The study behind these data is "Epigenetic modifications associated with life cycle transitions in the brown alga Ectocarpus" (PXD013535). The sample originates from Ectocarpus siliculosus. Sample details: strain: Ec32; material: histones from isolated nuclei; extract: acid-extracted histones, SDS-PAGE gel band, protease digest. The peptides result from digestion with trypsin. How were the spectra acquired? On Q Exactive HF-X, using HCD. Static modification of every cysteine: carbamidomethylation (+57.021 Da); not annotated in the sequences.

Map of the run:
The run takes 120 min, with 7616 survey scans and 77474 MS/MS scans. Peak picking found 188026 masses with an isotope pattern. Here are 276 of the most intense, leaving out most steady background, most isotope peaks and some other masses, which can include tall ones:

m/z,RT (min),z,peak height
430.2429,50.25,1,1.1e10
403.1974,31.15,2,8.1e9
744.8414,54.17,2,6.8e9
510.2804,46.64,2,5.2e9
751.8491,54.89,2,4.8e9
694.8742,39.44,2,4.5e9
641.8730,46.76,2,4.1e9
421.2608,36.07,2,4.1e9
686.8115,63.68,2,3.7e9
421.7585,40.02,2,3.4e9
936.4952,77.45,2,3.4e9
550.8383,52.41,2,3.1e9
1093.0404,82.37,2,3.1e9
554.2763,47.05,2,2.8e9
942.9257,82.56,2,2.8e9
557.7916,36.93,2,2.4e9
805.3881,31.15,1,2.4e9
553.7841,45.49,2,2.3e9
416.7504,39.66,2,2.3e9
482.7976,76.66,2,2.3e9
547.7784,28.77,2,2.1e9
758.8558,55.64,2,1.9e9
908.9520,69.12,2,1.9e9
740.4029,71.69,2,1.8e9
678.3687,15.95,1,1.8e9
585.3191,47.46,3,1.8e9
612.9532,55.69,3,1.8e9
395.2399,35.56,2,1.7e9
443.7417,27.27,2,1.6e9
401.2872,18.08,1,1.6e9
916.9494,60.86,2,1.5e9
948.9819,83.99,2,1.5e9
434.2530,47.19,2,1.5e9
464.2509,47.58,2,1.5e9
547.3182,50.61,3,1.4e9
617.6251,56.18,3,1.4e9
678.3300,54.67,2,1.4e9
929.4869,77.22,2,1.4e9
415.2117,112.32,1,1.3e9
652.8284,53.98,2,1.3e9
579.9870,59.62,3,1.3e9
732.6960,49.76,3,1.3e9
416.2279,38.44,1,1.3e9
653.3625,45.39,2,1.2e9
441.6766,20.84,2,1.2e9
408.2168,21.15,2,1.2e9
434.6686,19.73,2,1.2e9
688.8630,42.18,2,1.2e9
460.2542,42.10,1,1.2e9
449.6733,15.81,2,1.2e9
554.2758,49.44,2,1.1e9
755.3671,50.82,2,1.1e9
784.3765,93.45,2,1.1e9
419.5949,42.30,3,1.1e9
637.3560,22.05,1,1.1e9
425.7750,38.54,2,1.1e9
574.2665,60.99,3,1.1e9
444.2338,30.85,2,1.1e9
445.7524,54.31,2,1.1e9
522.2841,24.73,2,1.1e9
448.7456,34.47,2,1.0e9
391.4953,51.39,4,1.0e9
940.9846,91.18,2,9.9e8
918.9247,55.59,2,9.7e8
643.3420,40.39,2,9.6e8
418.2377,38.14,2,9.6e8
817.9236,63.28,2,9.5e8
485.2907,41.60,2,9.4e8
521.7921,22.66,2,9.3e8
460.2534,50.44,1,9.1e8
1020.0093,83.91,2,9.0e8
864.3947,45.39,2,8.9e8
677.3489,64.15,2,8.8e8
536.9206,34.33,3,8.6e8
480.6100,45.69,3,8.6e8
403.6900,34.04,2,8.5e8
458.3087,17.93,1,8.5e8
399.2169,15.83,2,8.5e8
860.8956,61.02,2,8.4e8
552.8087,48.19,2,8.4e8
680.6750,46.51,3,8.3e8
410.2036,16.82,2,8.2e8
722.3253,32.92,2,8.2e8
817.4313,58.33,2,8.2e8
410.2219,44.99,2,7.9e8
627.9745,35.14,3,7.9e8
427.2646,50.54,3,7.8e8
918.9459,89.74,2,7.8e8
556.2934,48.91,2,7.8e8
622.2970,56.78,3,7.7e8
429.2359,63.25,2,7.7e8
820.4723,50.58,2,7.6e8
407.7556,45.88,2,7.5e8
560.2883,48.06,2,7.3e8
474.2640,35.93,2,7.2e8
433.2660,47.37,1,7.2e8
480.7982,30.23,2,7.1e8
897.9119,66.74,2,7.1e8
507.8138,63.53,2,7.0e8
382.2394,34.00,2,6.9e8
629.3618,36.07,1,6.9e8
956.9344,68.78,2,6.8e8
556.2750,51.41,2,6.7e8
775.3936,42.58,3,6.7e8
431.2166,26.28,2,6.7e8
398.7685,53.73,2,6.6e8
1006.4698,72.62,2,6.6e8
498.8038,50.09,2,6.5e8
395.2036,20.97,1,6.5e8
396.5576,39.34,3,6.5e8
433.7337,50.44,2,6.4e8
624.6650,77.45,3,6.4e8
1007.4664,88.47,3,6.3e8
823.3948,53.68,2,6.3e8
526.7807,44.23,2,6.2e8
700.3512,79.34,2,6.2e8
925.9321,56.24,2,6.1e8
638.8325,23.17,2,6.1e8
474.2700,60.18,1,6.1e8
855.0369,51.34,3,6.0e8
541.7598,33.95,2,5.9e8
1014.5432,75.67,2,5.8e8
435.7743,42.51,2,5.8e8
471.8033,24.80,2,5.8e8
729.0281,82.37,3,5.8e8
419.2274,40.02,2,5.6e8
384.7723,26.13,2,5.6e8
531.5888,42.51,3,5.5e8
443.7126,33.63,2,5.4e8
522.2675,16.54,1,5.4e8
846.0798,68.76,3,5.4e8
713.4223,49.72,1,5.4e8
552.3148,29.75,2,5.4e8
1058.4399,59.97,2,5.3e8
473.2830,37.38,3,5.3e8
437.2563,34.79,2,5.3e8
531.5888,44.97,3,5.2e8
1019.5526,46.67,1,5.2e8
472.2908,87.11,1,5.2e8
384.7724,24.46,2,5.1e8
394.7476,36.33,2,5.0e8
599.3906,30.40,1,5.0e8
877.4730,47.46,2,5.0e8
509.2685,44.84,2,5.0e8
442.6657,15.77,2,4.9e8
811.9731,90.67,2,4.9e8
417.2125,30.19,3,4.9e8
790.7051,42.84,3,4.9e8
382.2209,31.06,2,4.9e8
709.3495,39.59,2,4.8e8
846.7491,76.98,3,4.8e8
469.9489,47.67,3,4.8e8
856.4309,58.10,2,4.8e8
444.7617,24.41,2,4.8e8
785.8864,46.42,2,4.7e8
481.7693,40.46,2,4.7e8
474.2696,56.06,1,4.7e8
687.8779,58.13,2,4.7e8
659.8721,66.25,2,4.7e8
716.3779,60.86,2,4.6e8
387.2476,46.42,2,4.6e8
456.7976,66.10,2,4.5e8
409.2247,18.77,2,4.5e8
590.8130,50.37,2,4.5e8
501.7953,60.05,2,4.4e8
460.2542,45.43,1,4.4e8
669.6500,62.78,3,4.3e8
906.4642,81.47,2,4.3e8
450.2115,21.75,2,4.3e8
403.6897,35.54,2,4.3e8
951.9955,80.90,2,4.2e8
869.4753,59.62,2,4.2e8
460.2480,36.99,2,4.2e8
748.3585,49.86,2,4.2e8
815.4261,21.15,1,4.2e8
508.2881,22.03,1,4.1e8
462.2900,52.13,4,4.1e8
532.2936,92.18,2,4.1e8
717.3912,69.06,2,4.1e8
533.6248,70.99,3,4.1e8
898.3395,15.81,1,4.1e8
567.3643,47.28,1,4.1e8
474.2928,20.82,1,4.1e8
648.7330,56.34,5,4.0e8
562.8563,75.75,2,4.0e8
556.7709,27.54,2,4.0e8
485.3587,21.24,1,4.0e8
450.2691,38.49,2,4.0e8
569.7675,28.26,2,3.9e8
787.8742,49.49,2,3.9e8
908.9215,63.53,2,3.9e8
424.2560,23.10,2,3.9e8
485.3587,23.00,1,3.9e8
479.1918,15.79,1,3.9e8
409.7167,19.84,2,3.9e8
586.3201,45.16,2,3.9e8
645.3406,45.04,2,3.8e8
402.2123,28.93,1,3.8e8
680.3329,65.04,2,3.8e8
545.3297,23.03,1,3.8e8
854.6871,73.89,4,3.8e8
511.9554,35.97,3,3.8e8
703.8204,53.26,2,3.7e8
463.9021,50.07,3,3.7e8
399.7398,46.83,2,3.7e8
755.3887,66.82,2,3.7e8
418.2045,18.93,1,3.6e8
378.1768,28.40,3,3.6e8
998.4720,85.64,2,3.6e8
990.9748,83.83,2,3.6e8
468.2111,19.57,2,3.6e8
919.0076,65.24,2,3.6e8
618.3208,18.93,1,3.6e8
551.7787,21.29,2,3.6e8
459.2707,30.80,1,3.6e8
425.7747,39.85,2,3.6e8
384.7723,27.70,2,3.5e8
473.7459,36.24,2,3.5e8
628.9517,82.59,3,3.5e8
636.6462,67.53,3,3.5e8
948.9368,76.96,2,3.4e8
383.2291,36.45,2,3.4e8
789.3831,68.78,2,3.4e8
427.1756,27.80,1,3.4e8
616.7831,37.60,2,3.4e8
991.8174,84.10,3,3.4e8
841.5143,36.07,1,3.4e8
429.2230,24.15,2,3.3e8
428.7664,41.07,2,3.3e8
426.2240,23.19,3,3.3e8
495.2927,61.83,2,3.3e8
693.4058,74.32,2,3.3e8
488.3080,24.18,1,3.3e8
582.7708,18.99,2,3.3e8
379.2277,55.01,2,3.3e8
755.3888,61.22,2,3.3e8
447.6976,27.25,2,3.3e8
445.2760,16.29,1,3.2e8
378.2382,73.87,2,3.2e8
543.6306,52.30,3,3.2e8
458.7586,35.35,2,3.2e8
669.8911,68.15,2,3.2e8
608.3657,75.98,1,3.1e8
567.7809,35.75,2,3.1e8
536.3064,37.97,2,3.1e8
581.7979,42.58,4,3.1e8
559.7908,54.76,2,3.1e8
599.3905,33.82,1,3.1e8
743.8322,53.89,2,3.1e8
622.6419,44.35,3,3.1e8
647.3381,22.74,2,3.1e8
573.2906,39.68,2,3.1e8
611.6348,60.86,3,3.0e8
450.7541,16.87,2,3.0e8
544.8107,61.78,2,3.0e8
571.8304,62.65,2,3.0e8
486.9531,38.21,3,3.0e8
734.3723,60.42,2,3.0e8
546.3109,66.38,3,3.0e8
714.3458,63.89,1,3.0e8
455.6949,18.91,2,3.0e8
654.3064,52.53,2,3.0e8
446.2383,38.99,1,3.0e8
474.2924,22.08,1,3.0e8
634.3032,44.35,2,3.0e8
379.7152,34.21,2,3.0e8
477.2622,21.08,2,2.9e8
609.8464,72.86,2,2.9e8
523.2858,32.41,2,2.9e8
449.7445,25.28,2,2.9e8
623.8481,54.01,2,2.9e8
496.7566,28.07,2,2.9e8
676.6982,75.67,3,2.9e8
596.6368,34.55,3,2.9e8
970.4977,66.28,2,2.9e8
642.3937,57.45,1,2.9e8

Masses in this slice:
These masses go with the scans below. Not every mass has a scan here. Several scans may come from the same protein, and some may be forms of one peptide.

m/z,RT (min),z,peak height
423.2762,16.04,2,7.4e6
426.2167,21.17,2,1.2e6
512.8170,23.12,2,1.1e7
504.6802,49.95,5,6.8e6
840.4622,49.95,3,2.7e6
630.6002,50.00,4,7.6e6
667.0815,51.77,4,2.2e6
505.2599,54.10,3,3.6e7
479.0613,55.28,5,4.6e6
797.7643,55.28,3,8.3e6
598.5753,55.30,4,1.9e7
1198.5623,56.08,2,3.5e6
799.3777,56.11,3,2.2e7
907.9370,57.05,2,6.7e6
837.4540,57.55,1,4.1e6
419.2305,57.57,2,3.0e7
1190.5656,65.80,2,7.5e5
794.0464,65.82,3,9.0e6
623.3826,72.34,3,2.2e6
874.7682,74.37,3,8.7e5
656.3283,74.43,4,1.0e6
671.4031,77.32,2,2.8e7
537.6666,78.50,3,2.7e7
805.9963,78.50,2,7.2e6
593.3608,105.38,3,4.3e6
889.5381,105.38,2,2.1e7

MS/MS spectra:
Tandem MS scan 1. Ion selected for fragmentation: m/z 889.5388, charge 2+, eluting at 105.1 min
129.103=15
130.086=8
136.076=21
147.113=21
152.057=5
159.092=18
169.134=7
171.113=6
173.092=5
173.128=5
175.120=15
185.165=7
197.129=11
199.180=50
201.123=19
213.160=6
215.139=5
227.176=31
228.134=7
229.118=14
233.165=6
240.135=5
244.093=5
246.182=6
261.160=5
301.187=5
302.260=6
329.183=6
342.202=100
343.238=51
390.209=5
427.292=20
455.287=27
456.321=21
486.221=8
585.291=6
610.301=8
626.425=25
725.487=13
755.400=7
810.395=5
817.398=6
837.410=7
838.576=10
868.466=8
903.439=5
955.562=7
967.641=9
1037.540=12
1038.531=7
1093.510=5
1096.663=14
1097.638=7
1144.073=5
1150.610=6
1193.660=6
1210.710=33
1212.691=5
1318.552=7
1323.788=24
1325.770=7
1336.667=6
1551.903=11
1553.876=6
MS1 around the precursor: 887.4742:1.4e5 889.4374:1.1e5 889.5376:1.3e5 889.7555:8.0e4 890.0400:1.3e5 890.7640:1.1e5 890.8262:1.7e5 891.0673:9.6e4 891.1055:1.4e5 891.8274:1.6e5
Proposed peptide: IIDILNEELVGLLPVK
Probability correct: 99%
Source protein: CbbX (cbbX, D1J7C8)
Matched peaks: 342.202 (b3), 343.238 (y3), 199.180 (a2), 1210.710 (y11), 227.176 (b2), 455.287 (b4), 626.425 (y6), 1323.788 (y12), 147.113 (y1), 456.321 (y4), 427.292 (a4), 201.123 (internal ID-CO), 129.103 (y1-H2O), 229.118 (internal ID), 1096.663 (y10), 725.487 (y7), 197.129 (internal PV), 1551.903 (y14), 838.576 (y8), 130.086 (y1-NH3), 486.221 (internal LNEE), 169.134 (internal PV-CO), 228.134 (internal LN), 185.165 (internal LV-CO), 213.160 (internal LV), 171.113 (internal GL), 246.182 (y2), 244.093 (internal NE)

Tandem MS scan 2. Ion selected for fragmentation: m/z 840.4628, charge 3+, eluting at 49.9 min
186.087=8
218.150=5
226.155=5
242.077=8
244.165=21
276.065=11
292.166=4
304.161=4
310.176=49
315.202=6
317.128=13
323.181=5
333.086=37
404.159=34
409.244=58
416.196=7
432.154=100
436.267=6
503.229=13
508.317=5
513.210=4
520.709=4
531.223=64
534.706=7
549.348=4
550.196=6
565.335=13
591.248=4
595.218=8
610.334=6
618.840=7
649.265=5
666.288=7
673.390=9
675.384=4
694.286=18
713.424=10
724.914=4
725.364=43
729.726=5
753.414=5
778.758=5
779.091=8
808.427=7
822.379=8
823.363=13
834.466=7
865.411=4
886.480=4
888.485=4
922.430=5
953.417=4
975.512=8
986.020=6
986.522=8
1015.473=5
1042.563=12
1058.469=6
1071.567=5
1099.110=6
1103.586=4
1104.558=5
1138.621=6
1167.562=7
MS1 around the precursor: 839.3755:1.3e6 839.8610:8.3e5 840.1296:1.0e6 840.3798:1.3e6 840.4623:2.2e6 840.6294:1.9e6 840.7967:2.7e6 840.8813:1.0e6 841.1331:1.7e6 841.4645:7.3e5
Proposed peptide: KGHLLTVTRDDLVGQYIGHTAPK
Probability correct: 99%
Source protein: CbbX (cbbX, D1J7C8)
Matched peaks: 244.165 (y2), 1042.563 (y19++), 779.091 (y21+++ 13C), 986.522 (y18++ 13C), 975.512 (b18-NH3++), 834.466 (p-H2O+++), 618.840 (b11++), 1138.621 (b21++), 986.020 (y18++), 1099.110 (y20++), 436.267 (b4), 315.202 (y3), 610.334 (y6), 1071.567 (y10), 753.414 (b14++), 778.758 (y21+++), 226.155 (y2-H2O), 323.181 (b3), 675.384 (b12++), 724.914 (b13++), 549.348 (b5), 886.480 (y8)

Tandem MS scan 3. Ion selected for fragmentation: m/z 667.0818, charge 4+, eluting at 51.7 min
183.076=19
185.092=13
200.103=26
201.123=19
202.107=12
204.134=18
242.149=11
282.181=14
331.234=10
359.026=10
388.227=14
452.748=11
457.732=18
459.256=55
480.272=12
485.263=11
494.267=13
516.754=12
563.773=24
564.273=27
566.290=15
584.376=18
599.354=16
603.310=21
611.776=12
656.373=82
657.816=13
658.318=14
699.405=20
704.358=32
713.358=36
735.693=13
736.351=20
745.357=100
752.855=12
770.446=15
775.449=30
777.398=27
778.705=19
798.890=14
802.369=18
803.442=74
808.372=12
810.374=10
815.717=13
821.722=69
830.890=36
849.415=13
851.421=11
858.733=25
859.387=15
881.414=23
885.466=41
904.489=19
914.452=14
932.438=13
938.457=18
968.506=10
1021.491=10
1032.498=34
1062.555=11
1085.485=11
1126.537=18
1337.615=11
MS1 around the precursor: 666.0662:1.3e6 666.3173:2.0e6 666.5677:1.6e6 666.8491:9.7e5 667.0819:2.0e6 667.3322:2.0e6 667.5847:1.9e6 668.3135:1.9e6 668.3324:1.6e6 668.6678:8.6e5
Proposed peptide: LRESLGFTTGNPGLHM(ox)SFTGSPGTGK
Probability correct: 99%
Source protein: CbbX (cbbX, D1J7C8)
Matched peaks: 745.357 (y15++), 656.373 (b6), 803.442 (b7), 459.256 (y5), 713.358 (y15-CH4SO++), 830.890 (y17++), 704.358 (y8), 775.449 (a7), 881.414 (y18++), 603.310 (y7), 736.351 (b21+++), 201.123 (internal SL), 904.489 (b8), 938.457 (y10), 204.134 (y2), 599.354 (b5), 798.890 (y17-CH4SO++), 185.092 (internal SP), 494.267 (b9-H2O++), 849.415 (y18-CH4SO++), 611.776 (y12++), 851.421 (y9), 452.748 (b8++), 1062.555 (b10), 1085.485 (y11), 1021.491 (y11-CH4SO)

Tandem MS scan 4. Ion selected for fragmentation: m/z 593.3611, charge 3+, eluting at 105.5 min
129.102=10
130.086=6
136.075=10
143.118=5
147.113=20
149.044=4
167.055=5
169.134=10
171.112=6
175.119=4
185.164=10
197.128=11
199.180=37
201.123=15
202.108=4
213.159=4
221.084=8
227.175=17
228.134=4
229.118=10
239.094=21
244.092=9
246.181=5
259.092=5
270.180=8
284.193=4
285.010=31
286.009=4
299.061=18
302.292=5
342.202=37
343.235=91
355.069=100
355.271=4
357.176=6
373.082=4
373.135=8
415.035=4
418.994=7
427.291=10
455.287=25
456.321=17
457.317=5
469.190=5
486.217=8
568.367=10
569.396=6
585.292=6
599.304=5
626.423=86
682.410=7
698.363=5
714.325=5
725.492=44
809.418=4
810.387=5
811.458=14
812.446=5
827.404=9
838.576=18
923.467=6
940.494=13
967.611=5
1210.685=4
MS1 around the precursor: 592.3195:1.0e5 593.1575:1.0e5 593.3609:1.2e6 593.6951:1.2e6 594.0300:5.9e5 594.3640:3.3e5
Same neutral mass as scan 1, at another charge and at about the same time. The peaks in common include scan 1's y1, y2, y3, y4, y6, y7, y8 and y11.
Proposed peptide: IIDILNEELVGLLPVK
Probability correct: 99%
Source protein: CbbX (cbbX, D1J7C8)
Matched peaks: 343.235 (y3), 626.423 (y6), 725.492 (y7), 199.180 (a2), 342.202 (b3), 455.287 (b4), 147.113 (y1), 838.576 (y8), 227.175 (b2), 456.321 (y4), 201.123 (internal ID-CO), 811.458 (b7), 940.494 (b8), 197.128 (internal PV), 169.134 (internal PV-CO), 129.102 (y1-H2O), 229.118 (internal ID), 185.164 (internal LV-CO), 568.367 (b5), 427.291 (a4), 244.092 (internal NE), 486.217 (internal LNEE), 373.135 (internal NEE), 270.180 (internal LVG), 682.410 (b6), 923.467 (b8-NH3), 130.086 (y1-NH3), 569.396 (y5), 357.176 (internal LNE), 171.112 (internal GL), 143.118 (internal GL-CO), 967.611 (y9), 246.181 (y2), 259.092 (internal EE), 213.159 (internal LV), 1210.685 (y11), 228.134 (internal LN)

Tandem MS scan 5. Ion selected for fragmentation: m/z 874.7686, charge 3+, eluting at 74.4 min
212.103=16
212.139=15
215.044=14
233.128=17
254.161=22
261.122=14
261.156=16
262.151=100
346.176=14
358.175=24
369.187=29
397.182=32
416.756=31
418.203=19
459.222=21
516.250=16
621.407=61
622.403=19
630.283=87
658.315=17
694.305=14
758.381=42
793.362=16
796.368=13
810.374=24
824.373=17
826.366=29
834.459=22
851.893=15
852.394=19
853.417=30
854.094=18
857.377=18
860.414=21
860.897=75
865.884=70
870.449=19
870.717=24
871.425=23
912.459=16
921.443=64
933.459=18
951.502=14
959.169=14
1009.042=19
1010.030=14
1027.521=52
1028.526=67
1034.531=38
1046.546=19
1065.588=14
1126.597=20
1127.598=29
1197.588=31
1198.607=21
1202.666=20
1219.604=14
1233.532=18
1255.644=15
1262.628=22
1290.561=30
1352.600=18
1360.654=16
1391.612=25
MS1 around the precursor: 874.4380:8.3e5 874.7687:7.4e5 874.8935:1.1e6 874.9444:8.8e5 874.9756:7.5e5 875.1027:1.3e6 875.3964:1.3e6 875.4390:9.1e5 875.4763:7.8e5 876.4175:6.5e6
Proposed peptide: KAM(ox)GGLLFIDEAYYLYKPDNER
Probability correct: 90%
Source protein: CbbX (cbbX, D1J7C8)
Matched peaks: 630.283 (y5), 921.443 (y7), 758.381 (y6), 1034.531 (y8), 1197.588 (y9), 834.459 (b8), 1262.628 (b12), 418.203 (y3), 1360.654 (y10)
Another precursor seems to contribute: YSIEQVGVNVSFYGGK [z=2] - 261.156 (y3), 871.425 (y8), 1027.521 (y10), 1126.597 (y11)

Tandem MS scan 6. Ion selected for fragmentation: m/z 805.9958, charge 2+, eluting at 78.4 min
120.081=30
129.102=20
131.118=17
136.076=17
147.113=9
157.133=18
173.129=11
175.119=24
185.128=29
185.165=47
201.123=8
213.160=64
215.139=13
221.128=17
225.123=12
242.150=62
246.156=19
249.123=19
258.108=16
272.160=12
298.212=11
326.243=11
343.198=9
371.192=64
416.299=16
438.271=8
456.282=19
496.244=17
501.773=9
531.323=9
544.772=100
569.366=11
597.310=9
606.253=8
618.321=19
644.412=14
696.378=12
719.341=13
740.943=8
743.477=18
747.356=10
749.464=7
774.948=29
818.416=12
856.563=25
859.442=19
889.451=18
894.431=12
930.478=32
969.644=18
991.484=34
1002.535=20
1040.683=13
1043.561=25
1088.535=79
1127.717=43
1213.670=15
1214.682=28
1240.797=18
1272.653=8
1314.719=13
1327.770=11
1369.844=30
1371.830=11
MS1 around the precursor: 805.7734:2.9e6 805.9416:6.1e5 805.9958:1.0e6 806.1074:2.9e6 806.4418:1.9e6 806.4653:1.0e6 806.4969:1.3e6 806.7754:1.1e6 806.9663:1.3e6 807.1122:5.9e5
Proposed peptide: IQEISALLVIDKLR
Probability correct: 99%
Source protein: CbbX (cbbX, D1J7C8)
Matched peaks: 371.192 (b3), 242.150 (b2), 1127.717 (y10), 1369.844 (y12), 856.563 (y7), 175.119 (y1), 743.477 (y6), 969.644 (y8), 1240.797 (y11), 416.299 (y3), 644.412 (y5), 1040.683 (y9), 225.123 (b2-NH3), 272.160 (internal ISA), 326.243 (internal LLV), 343.198 (a3), 531.323 (y4), 740.943 (y13-NH3++)
Another precursor seems to contribute: ALLTGLLAYVQANHK [z=2] - 147.113 (y1), 185.128 (b2), 298.212 (b3), 456.282 (b5), 569.366 (b6), 597.310 (y5), 696.378 (y6), 859.442 (y7), 930.478 (y8), 1043.561 (y9), 1213.670 (y11), 1314.719 (y12)

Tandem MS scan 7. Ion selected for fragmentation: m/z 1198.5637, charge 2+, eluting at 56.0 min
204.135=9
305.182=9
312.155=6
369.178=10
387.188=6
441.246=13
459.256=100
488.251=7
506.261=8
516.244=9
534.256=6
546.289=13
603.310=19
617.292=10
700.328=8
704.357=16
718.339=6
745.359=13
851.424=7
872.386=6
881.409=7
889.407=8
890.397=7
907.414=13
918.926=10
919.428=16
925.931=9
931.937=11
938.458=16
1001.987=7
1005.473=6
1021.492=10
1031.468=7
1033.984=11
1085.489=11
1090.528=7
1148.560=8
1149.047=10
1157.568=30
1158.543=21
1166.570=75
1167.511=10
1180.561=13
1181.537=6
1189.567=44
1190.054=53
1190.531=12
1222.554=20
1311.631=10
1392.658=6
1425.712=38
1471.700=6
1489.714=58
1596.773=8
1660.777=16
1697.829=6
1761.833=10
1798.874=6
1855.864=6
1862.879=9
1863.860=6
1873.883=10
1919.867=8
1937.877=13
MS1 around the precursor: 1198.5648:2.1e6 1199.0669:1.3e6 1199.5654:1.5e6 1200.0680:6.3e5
Compared with scan 3, this peptide measures about 269.19 Da lighter. The peaks in common include that scan's y5, y7, y8, y9, y10, y11, y15++ and y18++. Moved by the same mass: scan 3's b6 to 387.188 (b4 here), b7 to 534.256 (b5 here).
Proposed peptide: ESLGFTTGNPGLHM(ox)SFTGSPGTGK
Probability correct: 99%
Source protein: CbbX (cbbX, D1J7C8)
Matched peaks: 459.256 (y5), 1166.570 (p-CH4SO++), 1489.714 (y15), 1190.054 (p-NH3++), 1189.567 (p-H2O++), 1425.712 (y15-CH4SO), 1222.554 (y12), 603.310 (y7), 704.357 (y8), 938.458 (y10), 1660.777 (y17), 1937.877 (b19), 441.246 (y5-H2O), 745.359 (y15++), 546.289 (y6), 907.414 (b9), 1033.984 (y21++), 1085.489 (y11), 931.937 (y19++), 1761.833 (y18), 617.292 (b6-H2O), 1021.492 (y11-CH4SO), 369.178 (b4-H2O), 1873.883 (b19-CH4SO), 1311.631 (b13), 204.135 (y2), 1862.879 (y19), 516.244 (b5-H2O), 925.931 (b18++), 305.182 (y3), 1919.867 (b19-H2O), 889.407 (b9-H2O), 506.261 (a5), 1596.773 (y17-CH4SO), 851.424 (y9), 881.409 (y18++), 1090.528 (y22++), 1001.987 (y21-CH4SO++), 890.397 (b9-NH3), 1697.829 (y18-CH4SO), 718.339 (b7-H2O), 387.188 (b4), 1471.700 (y15-H2O), 312.155 (b3-H2O), 1392.658 (y14), 1005.473 (y20++), 534.256 (b5), 1798.874 (y19-CH4SO)

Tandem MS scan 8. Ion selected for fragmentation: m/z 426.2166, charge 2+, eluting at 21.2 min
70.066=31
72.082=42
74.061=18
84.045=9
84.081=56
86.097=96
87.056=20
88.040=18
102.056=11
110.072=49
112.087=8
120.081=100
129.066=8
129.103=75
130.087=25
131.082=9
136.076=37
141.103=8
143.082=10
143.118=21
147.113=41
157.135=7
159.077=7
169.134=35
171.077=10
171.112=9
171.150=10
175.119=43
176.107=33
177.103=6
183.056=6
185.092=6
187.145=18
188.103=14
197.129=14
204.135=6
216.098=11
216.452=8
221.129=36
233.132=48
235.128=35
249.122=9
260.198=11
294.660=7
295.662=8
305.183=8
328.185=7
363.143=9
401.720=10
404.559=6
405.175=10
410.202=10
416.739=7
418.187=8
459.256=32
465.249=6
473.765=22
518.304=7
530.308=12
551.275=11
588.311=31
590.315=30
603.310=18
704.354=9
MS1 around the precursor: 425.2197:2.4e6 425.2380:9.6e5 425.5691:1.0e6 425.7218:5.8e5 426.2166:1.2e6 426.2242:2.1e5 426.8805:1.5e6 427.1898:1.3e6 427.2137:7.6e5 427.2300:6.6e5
Against scan 7, this peptide measures about 1544.69 Da lighter. Recurring here: that scan's y2, y3, y5, y7 and y8.
Proposed peptide: FTGSPGTGK
Probability correct: 85%
Source protein: CbbX (cbbX, D1J7C8)
Matched peaks: 120.081 (F immonium), 129.103 (y1-H2O), 84.081 (K-NH3 immonium), 147.113 (y1), 221.129 (a2), 459.256 (y5), 70.066 (P immonium), 130.087 (y1-NH3), 603.310 (y7), 74.061 (T immonium), 216.098 (internal GTG), 249.122 (b2), 704.354 (y8), 305.183 (y3), 204.135 (y2)

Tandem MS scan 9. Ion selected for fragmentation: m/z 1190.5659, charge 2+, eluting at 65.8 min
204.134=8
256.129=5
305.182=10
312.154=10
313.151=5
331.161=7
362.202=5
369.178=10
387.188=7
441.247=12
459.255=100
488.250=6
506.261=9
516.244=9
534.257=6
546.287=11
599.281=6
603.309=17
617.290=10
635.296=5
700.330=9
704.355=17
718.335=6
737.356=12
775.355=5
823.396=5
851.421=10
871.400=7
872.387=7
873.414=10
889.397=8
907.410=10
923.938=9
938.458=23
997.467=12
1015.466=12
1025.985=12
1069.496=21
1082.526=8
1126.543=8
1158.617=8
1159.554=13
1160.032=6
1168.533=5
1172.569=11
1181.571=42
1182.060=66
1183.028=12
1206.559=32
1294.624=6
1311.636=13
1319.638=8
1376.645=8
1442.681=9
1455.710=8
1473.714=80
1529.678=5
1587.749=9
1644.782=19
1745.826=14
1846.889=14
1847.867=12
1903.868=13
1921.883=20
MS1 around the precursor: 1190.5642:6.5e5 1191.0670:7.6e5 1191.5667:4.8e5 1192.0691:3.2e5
Compared with scan 7, the neutral mass is about 16.00 Da lighter. Shared peaks include scan 7's y2, y3, y5, y6, y7, y8, y9 and y10. Shifted by that mass: that scan's b19 to 1921.883, y11 to 1069.496, y12 to 1206.559, y14 to 1376.645, y15 to 1473.714.
Proposed peptide: ESLGFTTGNPGLHMSFTGSPGTGK
Probability correct: 99%
Source protein: CbbX (cbbX, D1J7C8)
Matched peaks: 459.255 (y5), 1473.714 (y15), 1182.060 (p-NH3++), 1181.571 (p-H2O++), 1206.559 (y12), 938.458 (y10), 1069.496 (y11), 1921.883 (b19), 1644.782 (y17), 603.309 (y7), 704.355 (y8), 1846.889 (y19), 1745.826 (y18), 1903.868 (b19-H2O), 1311.636 (b13), 1025.985 (y21++), 737.356 (y15++), 997.467 (y20++), 441.247 (y5-H2O), 546.287 (y6), 851.421 (y9), 873.414 (y18++), 369.178 (b4-H2O), 617.290 (b6-H2O), 907.410 (b9), 305.182 (y3), 312.154 (b3-H2O), 506.261 (a5), 1442.681 (b14), 923.938 (y19++), 1587.749 (y16), 516.244 (b5-H2O), 1319.638 (y13), 204.134 (y2), 1455.710 (y15-H2O), 1082.526 (y22++), 1376.645 (y14), 387.188 (b4), 534.257 (b5), 1294.624 (b13-NH3), 718.335 (b7-H2O), 256.129 (internal PGT), 775.355 (b8-H2O), 313.151 (internal PGTG), 362.202 (y4), 635.296 (b6)

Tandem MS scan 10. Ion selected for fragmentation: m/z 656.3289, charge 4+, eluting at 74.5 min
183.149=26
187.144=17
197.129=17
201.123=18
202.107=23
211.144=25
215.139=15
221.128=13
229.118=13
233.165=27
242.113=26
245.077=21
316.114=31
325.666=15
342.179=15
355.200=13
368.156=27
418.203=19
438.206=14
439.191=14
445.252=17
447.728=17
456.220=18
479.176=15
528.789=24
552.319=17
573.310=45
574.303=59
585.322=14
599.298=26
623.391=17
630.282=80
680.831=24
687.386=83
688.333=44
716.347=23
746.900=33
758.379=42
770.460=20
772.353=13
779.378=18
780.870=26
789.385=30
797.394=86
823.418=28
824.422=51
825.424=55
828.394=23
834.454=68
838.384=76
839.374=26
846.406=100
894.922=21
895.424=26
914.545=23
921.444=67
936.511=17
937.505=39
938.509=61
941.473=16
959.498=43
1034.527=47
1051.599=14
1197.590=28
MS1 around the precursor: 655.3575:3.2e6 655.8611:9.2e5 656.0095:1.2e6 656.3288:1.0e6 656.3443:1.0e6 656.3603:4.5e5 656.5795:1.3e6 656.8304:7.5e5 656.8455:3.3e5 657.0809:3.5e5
Same neutral mass as scan 5, at another charge and at about the same time. The peaks in common include that scan's b8, y3, y5, y6, y7, y8 and y9.
Proposed peptide: KAM(ox)GGLLFIDEAYYLYKPDNER
Probability correct: 99%
Source protein: CbbX (cbbX, D1J7C8)
Matched peaks: 687.386 (b7), 630.282 (y5), 838.384 (y13++), 834.454 (b8), 921.444 (y7), 574.303 (b6), 1034.527 (y8), 758.379 (y6), 316.114 (internal DEA), 1197.590 (y9), 780.870 (y12++), 895.424 (y14++ 13C), 599.298 (y9++), 680.831 (y10++), 716.347 (y11++), 894.922 (y14++), 770.460 (b8-CH4SO), 418.203 (y3), 623.391 (b7-CH4SO), 479.176 (internal DEAY), 772.353 (y12-NH3++)

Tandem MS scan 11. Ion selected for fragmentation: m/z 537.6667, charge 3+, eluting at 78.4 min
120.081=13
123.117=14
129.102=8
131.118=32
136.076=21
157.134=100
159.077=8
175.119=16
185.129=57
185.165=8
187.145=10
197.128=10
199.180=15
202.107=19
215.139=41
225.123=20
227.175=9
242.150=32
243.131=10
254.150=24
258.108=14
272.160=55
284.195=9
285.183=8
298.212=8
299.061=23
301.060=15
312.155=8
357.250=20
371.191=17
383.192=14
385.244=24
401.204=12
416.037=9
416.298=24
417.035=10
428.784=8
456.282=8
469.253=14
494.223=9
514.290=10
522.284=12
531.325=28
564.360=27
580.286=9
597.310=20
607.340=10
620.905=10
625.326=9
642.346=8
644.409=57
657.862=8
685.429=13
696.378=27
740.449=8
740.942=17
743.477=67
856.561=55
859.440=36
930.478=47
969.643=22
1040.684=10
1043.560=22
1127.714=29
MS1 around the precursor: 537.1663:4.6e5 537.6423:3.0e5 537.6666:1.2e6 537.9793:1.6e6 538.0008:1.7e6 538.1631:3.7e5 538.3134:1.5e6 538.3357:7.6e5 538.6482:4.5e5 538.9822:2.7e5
The same neutral mass as scan 6, in a different charge state and at about the same time. Shared peaks include that scan's y3, y4, y5, y6, y7, y8, y9 and y10.
Proposed peptide: IQEISALLVIDKLR
Probability correct: 99%
Source protein: CbbX (cbbX, D1J7C8)
Matched peaks: 743.477 (y6), 644.409 (y5), 272.160 (internal ISA), 856.561 (y7), 242.150 (b2), 1127.714 (y10), 531.325 (y4), 564.360 (y10++), 416.298 (y3), 385.244 (internal ISAL), 254.150 (internal ISA-H2O), 969.643 (y8), 225.123 (b2-NH3), 740.942 (y13-NH3++), 371.191 (b3), 175.119 (y1), 685.429 (y12++), 401.204 (internal EISA), 620.905 (y11++), 1040.684 (y9), 642.346 (b6), 428.784 (y7++), 740.449 (y13-H2O++)
Another precursor seems to contribute: ALLTGLLAYVQANHK [z=3] - 185.129 (b2), 298.212 (b3), 456.282 (b5), 469.253 (y4), 597.310 (y5), 696.378 (y6), 859.440 (y7), 930.478 (y8), 1043.560 (y9)

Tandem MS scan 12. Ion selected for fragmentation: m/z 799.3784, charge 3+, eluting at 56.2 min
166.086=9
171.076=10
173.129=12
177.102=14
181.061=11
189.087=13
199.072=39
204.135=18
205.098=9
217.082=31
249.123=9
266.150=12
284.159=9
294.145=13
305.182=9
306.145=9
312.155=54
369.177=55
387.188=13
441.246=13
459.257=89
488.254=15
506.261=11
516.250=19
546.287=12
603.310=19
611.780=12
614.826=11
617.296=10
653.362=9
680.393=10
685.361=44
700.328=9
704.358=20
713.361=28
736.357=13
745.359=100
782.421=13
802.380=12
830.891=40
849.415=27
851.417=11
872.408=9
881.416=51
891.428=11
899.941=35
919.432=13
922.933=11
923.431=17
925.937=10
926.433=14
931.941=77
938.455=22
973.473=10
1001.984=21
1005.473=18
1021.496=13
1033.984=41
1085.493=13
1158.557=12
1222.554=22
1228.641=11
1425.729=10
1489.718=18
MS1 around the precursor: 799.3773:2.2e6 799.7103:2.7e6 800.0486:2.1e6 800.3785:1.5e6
Same neutral mass as scan 7, in a different charge state and at about the same time. The peaks in common include that scan's y11, y12, y15, y15++, y18++, y19++, y20++ and y21++.
Proposed peptide: ESLGFTTGNPGLHM(ox)SFTGSPGTGK
Probability correct: 99%
Source protein: CbbX (cbbX, D1J7C8)
Matched peaks: 745.359 (y15++), 459.257 (y5), 931.941 (y19++), 369.177 (b4-H2O), 312.155 (b3-H2O), 881.416 (y18++), 1033.984 (y21++), 830.891 (y17++), 199.072 (b2-H2O), 899.941 (y19-CH4SO++), 217.082 (b2), 713.361 (y15-CH4SO++), 849.415 (y18-CH4SO++), 938.455 (y10), 1222.554 (y12), 1001.984 (y21-CH4SO++), 704.358 (y8), 516.250 (b5-H2O), 603.310 (y7), 204.135 (y2), 1005.473 (y20++), 1489.718 (y15), 923.431 (y19-NH3++), 177.102 (internal GF-CO), 1085.493 (y11), 387.188 (b4), 189.087 (a2), 1021.496 (y11-CH4SO), 736.357 (b7), 441.246 (y5-H2O), 611.780 (y12++), 1158.557 (y12-CH4SO), 546.287 (y6), 802.380 (y16++), 922.933 (y19-H2O++), 973.473 (y20-CH4SO++), 617.296 (b6-H2O), 872.408 (y18-H2O++), 249.123 (internal FT), 305.182 (y3), 306.145 (internal GFT), 205.098 (internal GF)

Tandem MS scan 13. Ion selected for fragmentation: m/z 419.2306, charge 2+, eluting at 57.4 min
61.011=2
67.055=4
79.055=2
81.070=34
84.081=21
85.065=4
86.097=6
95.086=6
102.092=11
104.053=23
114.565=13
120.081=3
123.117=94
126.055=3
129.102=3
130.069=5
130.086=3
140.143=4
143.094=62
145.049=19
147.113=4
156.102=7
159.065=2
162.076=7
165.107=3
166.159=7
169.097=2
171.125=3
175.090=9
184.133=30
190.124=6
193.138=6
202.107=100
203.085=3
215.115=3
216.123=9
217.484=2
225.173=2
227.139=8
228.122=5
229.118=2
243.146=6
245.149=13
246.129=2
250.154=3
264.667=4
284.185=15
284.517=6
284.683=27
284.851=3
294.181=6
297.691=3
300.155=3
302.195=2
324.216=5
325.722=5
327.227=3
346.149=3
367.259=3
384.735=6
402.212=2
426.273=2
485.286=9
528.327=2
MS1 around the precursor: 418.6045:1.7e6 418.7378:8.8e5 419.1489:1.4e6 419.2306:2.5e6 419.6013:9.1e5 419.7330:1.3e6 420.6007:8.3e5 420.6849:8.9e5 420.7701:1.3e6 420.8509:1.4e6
Proposed peptide: MADILFK
Probability correct: 90%
Source protein: CbbX (cbbX, D1J7C8)
Matched peaks: 104.053 (M immonium), 84.081 (K-NH3 immonium), 175.090 (a2), 86.097 (L/I immonium), 294.181 (y2), 147.113 (y1), 129.102 (y1-H2O), 120.081 (F immonium), 130.086 (y1-NH3), 203.085 (b2)

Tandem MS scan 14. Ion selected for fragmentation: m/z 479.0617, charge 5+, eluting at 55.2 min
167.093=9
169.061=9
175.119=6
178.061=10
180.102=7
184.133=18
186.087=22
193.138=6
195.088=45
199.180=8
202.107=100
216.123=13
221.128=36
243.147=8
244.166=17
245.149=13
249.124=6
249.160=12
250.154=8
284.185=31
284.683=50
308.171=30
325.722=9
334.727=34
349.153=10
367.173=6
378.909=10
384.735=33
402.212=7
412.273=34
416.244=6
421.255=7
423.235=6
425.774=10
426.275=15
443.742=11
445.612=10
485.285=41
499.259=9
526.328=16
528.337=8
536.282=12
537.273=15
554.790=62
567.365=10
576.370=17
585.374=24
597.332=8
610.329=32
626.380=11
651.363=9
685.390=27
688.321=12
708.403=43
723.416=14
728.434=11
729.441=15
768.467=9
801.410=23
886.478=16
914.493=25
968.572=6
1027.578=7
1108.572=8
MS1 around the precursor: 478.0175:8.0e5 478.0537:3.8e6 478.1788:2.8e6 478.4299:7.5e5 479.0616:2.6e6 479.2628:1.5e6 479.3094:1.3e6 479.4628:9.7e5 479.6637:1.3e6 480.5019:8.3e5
Compared with scan 2, this peptide measures about 128.09 Da lighter. Shared peaks include scan 2's y2, y6 and y8. Moved by the same mass, divided by the ion's charge: that scan's b3 to 195.088 (b2 here), b4 to 308.171 (b3 here), b5 to 421.255 (b4 here), b11++ to 554.790 (b10++ here).
Proposed peptide: GHLLTVTRDDLVGQYIGHTAPK
Probability correct: 90%
Source protein: CbbX (cbbX, D1J7C8)
Matched peaks: 554.790 (b10++), 195.088 (b2), 610.329 (y6), 308.171 (b3), 244.166 (y2), 886.478 (y8), 723.416 (y7), 536.282 (y10++), 443.742 (y8++), 349.153 (internal GQY), 499.259 (y9-NH3++), 167.093 (a2), 1108.572 (b10), 421.255 (b4), 367.173 (internal GHTA)

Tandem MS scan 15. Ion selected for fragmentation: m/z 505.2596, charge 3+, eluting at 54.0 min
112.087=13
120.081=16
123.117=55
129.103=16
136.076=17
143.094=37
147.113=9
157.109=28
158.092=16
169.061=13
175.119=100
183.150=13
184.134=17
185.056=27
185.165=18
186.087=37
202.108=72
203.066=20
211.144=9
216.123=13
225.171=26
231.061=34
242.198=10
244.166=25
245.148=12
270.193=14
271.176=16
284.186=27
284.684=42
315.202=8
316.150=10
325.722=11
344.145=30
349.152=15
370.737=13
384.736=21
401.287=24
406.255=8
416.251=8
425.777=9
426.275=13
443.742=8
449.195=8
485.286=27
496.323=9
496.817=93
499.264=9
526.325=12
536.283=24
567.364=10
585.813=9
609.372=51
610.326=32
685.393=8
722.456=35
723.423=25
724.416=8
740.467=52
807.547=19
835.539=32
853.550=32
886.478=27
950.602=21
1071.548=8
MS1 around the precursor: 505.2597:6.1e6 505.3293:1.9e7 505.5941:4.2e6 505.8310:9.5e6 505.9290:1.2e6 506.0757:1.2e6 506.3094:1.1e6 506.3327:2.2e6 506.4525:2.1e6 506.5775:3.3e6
Against scan 14, the neutral mass is about 877.52 Da lighter. The peaks in common include that scan's y2, y6, y8, y8++ and y10++. Shifted by that mass: scan 14's b10 to 231.061 (b2 here).
Proposed peptide: DDLVGQYIGHTAPK
Probability correct: 99%
Source protein: CbbX (cbbX, D1J7C8)
Matched peaks: 231.061 (b2), 610.326 (y6), 344.145 (b3), 886.478 (y8), 244.166 (y2), 536.283 (y10++), 203.066 (a2), 136.076 (Y immonium), 129.103 (y1-H2O), 349.152 (internal GQY), 316.150 (a3), 585.813 (y11++), 147.113 (y1), 416.251 (y4), 315.202 (y3), 443.742 (y8++)
Another precursor seems to contribute: RLPLEILR [z=2] - 175.119 (y1), 270.193 (b2), 401.287 (y3), 609.372 (b5), 722.456 (b6), 740.467 (y6), 835.539 (b7), 853.550 (y7)

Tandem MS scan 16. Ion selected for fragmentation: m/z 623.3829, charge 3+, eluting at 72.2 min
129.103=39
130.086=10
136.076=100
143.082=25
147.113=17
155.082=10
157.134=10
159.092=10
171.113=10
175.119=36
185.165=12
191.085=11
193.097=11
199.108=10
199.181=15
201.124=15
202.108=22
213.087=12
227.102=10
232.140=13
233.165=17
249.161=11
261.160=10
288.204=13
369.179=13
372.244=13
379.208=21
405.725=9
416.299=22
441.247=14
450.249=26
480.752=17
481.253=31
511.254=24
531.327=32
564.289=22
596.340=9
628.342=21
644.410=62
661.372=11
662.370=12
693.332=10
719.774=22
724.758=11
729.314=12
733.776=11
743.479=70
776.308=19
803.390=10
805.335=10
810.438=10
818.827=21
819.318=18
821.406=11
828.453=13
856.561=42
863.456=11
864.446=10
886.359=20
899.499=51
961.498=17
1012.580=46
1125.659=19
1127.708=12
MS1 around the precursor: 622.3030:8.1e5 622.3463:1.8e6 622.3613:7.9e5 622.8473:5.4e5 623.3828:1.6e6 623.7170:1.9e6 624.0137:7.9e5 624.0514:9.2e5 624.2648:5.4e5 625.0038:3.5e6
Against scan 11, the neutral mass is about 257.15 Da heavier. Shared peaks include that scan's y1, y3, y4, y5, y6, y7 and y10. Shifted by that mass: that scan's b3 to 628.342 (b5 here), b6 to 899.499 (b8 here).
Proposed peptide: TRIQEISALLVIDKLR
Probability correct: 99%
Source protein: CbbX (cbbX, D1J7C8)
Matched peaks: 743.479 (y6), 644.410 (y5), 899.499 (b8), 1012.580 (b9), 856.561 (y7), 175.119 (y1), 531.327 (y4), 450.249 (b8++), 416.299 (y3), 628.342 (b5), 1125.659 (b10), 441.247 (b8-H2O++), 828.453 (b7), 288.204 (y2), 372.244 (y6++), 1127.708 (y10), 405.725 (b7-H2O++)

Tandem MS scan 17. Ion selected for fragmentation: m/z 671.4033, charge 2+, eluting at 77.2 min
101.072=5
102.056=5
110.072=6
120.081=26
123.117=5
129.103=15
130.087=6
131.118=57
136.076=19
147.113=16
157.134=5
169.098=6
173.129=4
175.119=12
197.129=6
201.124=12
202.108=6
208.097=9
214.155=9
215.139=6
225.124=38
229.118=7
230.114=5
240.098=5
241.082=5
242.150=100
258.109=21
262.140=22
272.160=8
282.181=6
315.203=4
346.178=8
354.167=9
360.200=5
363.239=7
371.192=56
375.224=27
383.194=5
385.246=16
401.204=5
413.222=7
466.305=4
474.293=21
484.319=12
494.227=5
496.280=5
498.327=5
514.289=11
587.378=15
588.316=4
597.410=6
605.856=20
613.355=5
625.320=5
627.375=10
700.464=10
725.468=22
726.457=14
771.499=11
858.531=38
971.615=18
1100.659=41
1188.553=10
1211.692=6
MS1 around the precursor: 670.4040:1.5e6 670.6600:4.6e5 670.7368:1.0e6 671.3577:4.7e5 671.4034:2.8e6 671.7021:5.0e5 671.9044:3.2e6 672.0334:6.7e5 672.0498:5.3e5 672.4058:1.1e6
Against scan 6, the neutral mass is about 269.19 Da lighter. The peaks in common include that scan's b2 and b3. Shifted by that mass: scan 6's y3 to 147.113 (y1 here), y4 to 262.140 (y2 here), y5 to 375.224 (y3 here), y6 to 474.293 (y4 here), y7 to 587.378 (y5 here).
Proposed peptide: IQEISALLVIDK
Probability correct: 99%
Source protein: CbbX (cbbX, D1J7C8)
Matched peaks: 242.150 (b2), 371.192 (b3), 1100.659 (y10), 225.124 (b2-NH3), 858.531 (y8), 375.224 (y3), 262.140 (y2), 474.293 (y4), 258.109 (internal QE), 605.856 (y11-H2O++), 971.615 (y9), 147.113 (y1), 385.246 (internal ISAL), 129.103 (y1-H2O), 587.378 (y5), 201.124 (internal IS), 771.499 (y7), 700.464 (y6), 214.155 (a2), 354.167 (b3-NH3), 272.160 (internal ISA), 229.118 (internal ID), 130.087 (y1-NH3), 1211.692 (y11-NH3), 240.098 (internal QE-H2O), 101.072 (Q immonium), 401.204 (internal EISA), 230.114 (internal QE-CO), 625.320 (b6-NH3), 102.056 (E immonium), 173.129 (internal IS-CO)

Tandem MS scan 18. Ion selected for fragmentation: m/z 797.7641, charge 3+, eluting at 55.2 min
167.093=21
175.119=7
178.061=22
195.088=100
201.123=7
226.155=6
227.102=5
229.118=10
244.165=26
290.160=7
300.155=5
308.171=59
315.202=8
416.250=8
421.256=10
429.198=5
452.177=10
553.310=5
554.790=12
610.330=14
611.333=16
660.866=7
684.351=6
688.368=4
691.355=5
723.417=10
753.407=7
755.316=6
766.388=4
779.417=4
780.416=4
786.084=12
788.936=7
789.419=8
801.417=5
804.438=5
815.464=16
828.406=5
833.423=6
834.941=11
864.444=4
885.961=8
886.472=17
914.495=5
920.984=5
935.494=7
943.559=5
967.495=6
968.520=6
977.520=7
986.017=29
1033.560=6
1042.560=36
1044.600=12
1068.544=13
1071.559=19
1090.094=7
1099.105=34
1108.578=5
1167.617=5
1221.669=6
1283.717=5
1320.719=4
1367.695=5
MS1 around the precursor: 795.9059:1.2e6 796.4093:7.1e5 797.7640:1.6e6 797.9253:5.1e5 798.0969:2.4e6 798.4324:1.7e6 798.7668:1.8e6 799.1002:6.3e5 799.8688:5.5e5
Same neutral mass as scan 14, in a different charge state and at about the same time. The peaks in common include scan 14's b3, b4, b10, b10++, y2, y6, y7 and y8.
Proposed peptide: GHLLTVTRDDLVGQYIGHTAPK
Probability correct: 99%
Source protein: CbbX (cbbX, D1J7C8)
Matched peaks: 195.088 (b2), 308.171 (b3), 1042.560 (y19++), 1099.105 (y20++), 986.017 (y18++), 244.165 (y2), 167.093 (a2), 1071.559 (y10), 886.472 (y8), 611.333 (b11++), 610.330 (y6), 554.790 (b10++), 834.941 (b15++), 723.417 (y7), 421.256 (b4), 315.202 (y3), 885.961 (y16++), 416.250 (y4), 935.494 (y17++), 201.123 (internal TV), 753.407 (b14++), 660.866 (b12++), 290.160 (b3-H2O), 1090.094 (y20-H2O++), 1221.669 (b11), 226.155 (y2-H2O), 1033.560 (y19-H2O++), 1283.717 (y12), 691.355 (y13-NH3++), 553.310 (y5), 1108.578 (b10), 1320.719 (b12)
Another precursor seems to contribute: VEAEVTYLSDKWR [z=2] - 175.119 (y1), 229.118 (b2), 300.155 (b3), 429.198 (b4), 804.438 (y6), 967.495 (y7), 1068.544 (y8), 1167.617 (y9), 1367.695 (y11)

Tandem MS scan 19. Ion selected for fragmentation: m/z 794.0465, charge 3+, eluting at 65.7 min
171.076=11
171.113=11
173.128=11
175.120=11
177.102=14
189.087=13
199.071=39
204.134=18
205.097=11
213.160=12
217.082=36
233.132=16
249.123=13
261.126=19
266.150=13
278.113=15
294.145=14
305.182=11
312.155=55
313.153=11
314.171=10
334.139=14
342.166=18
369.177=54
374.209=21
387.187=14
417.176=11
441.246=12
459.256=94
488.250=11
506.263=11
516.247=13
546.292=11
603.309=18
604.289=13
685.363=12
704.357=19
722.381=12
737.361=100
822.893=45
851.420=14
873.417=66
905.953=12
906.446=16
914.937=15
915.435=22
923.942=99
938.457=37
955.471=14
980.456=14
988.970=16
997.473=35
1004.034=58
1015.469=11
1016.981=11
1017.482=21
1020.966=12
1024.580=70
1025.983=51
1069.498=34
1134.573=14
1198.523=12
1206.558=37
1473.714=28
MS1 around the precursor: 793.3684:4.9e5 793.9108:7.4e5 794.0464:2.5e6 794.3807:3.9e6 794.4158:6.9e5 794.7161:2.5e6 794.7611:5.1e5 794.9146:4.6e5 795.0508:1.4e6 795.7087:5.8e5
Same neutral mass as scan 9, in a different charge state and at about the same time. Shared peaks include scan 9's y11, y12, y15, y15++, y18++, y19++, y20++ and y21++.
Proposed peptide: ESLGFTTGNPGLHMSFTGSPGTGK
Probability correct: 99%
Source protein: CbbX (cbbX, D1J7C8)
Matched peaks: 737.361 (y15++), 923.942 (y19++), 459.256 (y5), 873.417 (y18++), 312.155 (b3-H2O), 369.177 (b4-H2O), 1025.983 (y21++), 822.893 (y17++), 199.071 (b2-H2O), 938.457 (y10), 1206.558 (y12), 217.082 (b2), 997.473 (y20++), 1069.498 (y11), 1473.714 (y15), 915.435 (y19-NH3++), 1017.482 (y21-H2O++ 13C), 704.357 (y8), 603.309 (y7), 204.134 (y2), 988.970 (y20-NH3++), 914.937 (y19-H2O++), 851.420 (y9), 177.102 (internal GF-CO), 387.187 (b4), 189.087 (a2), 516.247 (b5-H2O), 249.123 (internal FT), 441.246 (y5-H2O), 205.097 (internal GF), 1016.981 (y21-H2O++), 313.153 (internal PGTG), 305.182 (y3), 171.113 (internal LG), 546.292 (y6)

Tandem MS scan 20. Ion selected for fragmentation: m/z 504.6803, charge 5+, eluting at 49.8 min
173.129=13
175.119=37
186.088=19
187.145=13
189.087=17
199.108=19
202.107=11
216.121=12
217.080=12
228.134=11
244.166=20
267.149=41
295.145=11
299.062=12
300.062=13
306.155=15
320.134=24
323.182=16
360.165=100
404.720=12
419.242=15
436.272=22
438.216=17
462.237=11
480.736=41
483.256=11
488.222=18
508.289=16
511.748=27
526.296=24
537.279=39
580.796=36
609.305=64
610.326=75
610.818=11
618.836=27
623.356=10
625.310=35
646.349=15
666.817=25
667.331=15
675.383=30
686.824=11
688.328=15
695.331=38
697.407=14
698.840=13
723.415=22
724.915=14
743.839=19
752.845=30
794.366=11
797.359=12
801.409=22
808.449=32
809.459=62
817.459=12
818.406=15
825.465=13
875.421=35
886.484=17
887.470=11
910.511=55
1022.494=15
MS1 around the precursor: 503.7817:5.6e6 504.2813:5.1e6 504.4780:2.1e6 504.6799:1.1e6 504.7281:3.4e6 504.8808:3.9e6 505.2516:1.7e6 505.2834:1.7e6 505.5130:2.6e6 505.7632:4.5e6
The same neutral mass as scan 2, in a different charge state and at about the same time. Recurring here: that scan's b3, b4, b11++, b12++, b13++, y2, y6 and y8.
Proposed peptide: KGHLLTVTRDDLVGQYIGHTAPK
Probability correct: 90%
Source protein: CbbX (cbbX, D1J7C8)
Matched peaks: 610.326 (y6), 808.449 (b15-H2O++), 675.383 (b12++), 618.836 (b11++), 436.272 (b4), 723.415 (y7), 244.166 (y2), 886.484 (y8), 323.182 (b3), 419.242 (b4-NH3), 306.155 (b3-NH3), 724.915 (b13++), 817.459 (b15++), 462.237 (internal GQYI)

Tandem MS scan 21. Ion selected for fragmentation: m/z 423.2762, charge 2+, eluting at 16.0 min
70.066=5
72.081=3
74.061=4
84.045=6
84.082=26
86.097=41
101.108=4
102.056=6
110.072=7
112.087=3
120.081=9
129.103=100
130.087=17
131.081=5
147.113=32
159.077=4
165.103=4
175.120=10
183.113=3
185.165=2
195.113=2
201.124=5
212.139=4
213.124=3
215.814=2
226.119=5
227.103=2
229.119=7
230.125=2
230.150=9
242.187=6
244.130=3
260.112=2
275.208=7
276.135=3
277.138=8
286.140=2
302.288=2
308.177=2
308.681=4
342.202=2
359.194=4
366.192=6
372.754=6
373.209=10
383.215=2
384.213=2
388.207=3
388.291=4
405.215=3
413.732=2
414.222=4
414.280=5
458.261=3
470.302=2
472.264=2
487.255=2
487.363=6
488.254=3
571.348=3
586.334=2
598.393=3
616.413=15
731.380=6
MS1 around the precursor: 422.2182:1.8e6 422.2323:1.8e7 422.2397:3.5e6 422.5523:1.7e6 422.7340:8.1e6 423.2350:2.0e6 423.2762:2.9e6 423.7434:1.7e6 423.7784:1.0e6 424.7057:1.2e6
Proposed peptide: TKEVLKK
Probability correct: 99%
Source protein: CbbX (cbbX, D1J7C8)
Matched peaks: 129.103 (y1-H2O), 86.097 (L/I immonium), 147.113 (y1), 84.082 (K-NH3 immonium), 130.087 (y1-NH3), 616.413 (y5), 230.150 (b2), 275.208 (y2), 84.045 (E-H2O immonium), 372.754 (y6++), 487.363 (y4), 102.056 (E immonium), 212.139 (b2-H2O), 74.061 (a1), 388.291 (y3), 101.108 (K immonium), 359.194 (b3), 72.081 (V immonium), 571.348 (b5), 598.393 (y5-H2O), 213.124 (b2-NH3), 458.261 (b4), 342.202 (internal EVL), 470.302 (internal KEVL)

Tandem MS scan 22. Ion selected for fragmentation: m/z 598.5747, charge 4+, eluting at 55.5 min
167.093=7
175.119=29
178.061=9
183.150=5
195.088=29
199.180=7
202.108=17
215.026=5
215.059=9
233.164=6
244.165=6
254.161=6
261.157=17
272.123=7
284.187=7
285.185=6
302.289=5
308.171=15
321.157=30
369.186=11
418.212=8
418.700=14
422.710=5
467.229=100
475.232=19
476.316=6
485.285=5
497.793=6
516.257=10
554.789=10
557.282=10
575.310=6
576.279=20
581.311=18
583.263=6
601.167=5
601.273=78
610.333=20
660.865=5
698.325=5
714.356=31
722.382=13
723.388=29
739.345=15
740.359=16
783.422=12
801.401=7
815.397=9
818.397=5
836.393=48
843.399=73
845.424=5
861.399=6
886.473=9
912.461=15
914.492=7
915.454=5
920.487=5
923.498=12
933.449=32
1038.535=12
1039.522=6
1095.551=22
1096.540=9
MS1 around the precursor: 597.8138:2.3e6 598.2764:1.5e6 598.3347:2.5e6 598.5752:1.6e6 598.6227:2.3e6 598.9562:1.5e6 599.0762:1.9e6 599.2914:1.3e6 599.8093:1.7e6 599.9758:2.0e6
The same neutral mass as scan 18, at another charge and at about the same time. Recurring here: scan 18's b2, b3, b10++, b12++, y2, y6 and y8.
Proposed peptide: GHLLTVTRDDLVGQYIGHTAPK
Probability correct: 90%
Source protein: CbbX (cbbX, D1J7C8)
Matched peaks: 195.088 (b2), 610.333 (y6), 308.171 (b3), 554.789 (b10++), 886.473 (y8), 167.093 (a2), 244.165 (y2), 660.865 (b12++)

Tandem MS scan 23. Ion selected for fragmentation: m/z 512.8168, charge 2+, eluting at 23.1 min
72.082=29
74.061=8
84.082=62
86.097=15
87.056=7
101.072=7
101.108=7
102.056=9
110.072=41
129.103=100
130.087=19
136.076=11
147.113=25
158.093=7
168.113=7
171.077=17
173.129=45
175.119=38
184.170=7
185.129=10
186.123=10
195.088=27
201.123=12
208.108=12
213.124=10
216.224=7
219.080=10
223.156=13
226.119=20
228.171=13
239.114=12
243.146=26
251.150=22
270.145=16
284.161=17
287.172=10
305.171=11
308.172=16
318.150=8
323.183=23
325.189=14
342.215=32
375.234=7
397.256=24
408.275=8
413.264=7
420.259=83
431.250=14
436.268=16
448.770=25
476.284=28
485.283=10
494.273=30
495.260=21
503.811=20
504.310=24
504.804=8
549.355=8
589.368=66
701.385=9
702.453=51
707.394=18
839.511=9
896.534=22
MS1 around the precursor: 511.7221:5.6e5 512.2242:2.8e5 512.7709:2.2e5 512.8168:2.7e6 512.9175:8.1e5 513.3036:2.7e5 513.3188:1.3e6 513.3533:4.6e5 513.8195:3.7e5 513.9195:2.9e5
Compared with scan 2, the neutral mass is about 1494.75 Da lighter. Shared peaks include scan 2's b3, b4 and b5.
Proposed peptide: KGHLLTVTR
Probability correct: 99%
Source protein: CbbX (cbbX, D1J7C8)
Matched peaks: 420.259 (y7++), 589.368 (y5), 84.082 (K-NH3 immonium), 702.453 (y6), 173.129 (internal TV-CO), 110.072 (H immonium), 175.119 (y1), 72.082 (V immonium), 476.284 (y4), 195.088 (internal GH), 448.770 (y8++), 504.310 (p-H2O++ 13C), 323.183 (b3), 251.150 (internal HL), 896.534 (y8), 503.811 (p-H2O++), 308.172 (internal GHL), 436.268 (b4), 86.097 (L/I immonium), 223.156 (internal HL-CO), 201.123 (internal TV), 305.171 (b3-H2O), 186.123 (b2), 839.511 (y7), 408.275 (a4), 74.061 (T immonium), 549.355 (b5), 375.234 (y3), 158.093 (y1-NH3), 101.108 (a1), 168.113 (b2-H2O)

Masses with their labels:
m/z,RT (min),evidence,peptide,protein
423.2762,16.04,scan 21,TKEVLKK,cbbX
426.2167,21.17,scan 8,FTGSPGTGK,cbbX
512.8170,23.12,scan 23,KGHLLTVTR,cbbX
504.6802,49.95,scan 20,KGHLLTVTRDDLVGQYIGHTAPK,cbbX
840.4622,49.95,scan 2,KGHLLTVTRDDLVGQYIGHTAPK,cbbX
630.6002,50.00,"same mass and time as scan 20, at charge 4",KGHLLTVTRDDLVGQYIGHTAPK,cbbX
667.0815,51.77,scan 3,LRESLGFTTGNPGLHM(ox)SFTGSPGTGK,cbbX
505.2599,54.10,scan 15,DDLVGQYIGHTAPK,cbbX
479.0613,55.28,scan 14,GHLLTVTRDDLVGQYIGHTAPK,cbbX
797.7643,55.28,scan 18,GHLLTVTRDDLVGQYIGHTAPK,cbbX
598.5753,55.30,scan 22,GHLLTVTRDDLVGQYIGHTAPK,cbbX
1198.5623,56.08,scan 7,ESLGFTTGNPGLHM(ox)SFTGSPGTGK,cbbX
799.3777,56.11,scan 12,ESLGFTTGNPGLHM(ox)SFTGSPGTGK,cbbX
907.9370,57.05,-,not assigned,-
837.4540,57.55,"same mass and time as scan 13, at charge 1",MADILFK,cbbX
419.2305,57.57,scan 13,MADILFK,cbbX
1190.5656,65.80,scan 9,ESLGFTTGNPGLHMSFTGSPGTGK,cbbX
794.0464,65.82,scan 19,ESLGFTTGNPGLHMSFTGSPGTGK,cbbX
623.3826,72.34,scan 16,TRIQEISALLVIDKLR,cbbX
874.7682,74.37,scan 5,KAM(ox)GGLLFIDEAYYLYKPDNER,cbbX
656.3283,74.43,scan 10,KAM(ox)GGLLFIDEAYYLYKPDNER,cbbX
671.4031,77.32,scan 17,IQEISALLVIDK,cbbX
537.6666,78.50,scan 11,IQEISALLVIDKLR,cbbX
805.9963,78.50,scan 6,IQEISALLVIDKLR,cbbX
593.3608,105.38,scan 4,IIDILNEELVGLLPVK,cbbX
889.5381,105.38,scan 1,IIDILNEELVGLLPVK,cbbX

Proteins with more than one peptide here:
- Scans 1, 2, 3, 4, 5, 6, 7, 8, 9, 10, 11, 12, 13, 14, 15, 16, 17, 18, 19, 20, 21, 22 and 23: 14 peptides of CbbX (cbbX, D1J7C8). These scans cover residues 32-87, 94-100 and 106-156 of its 303 residues.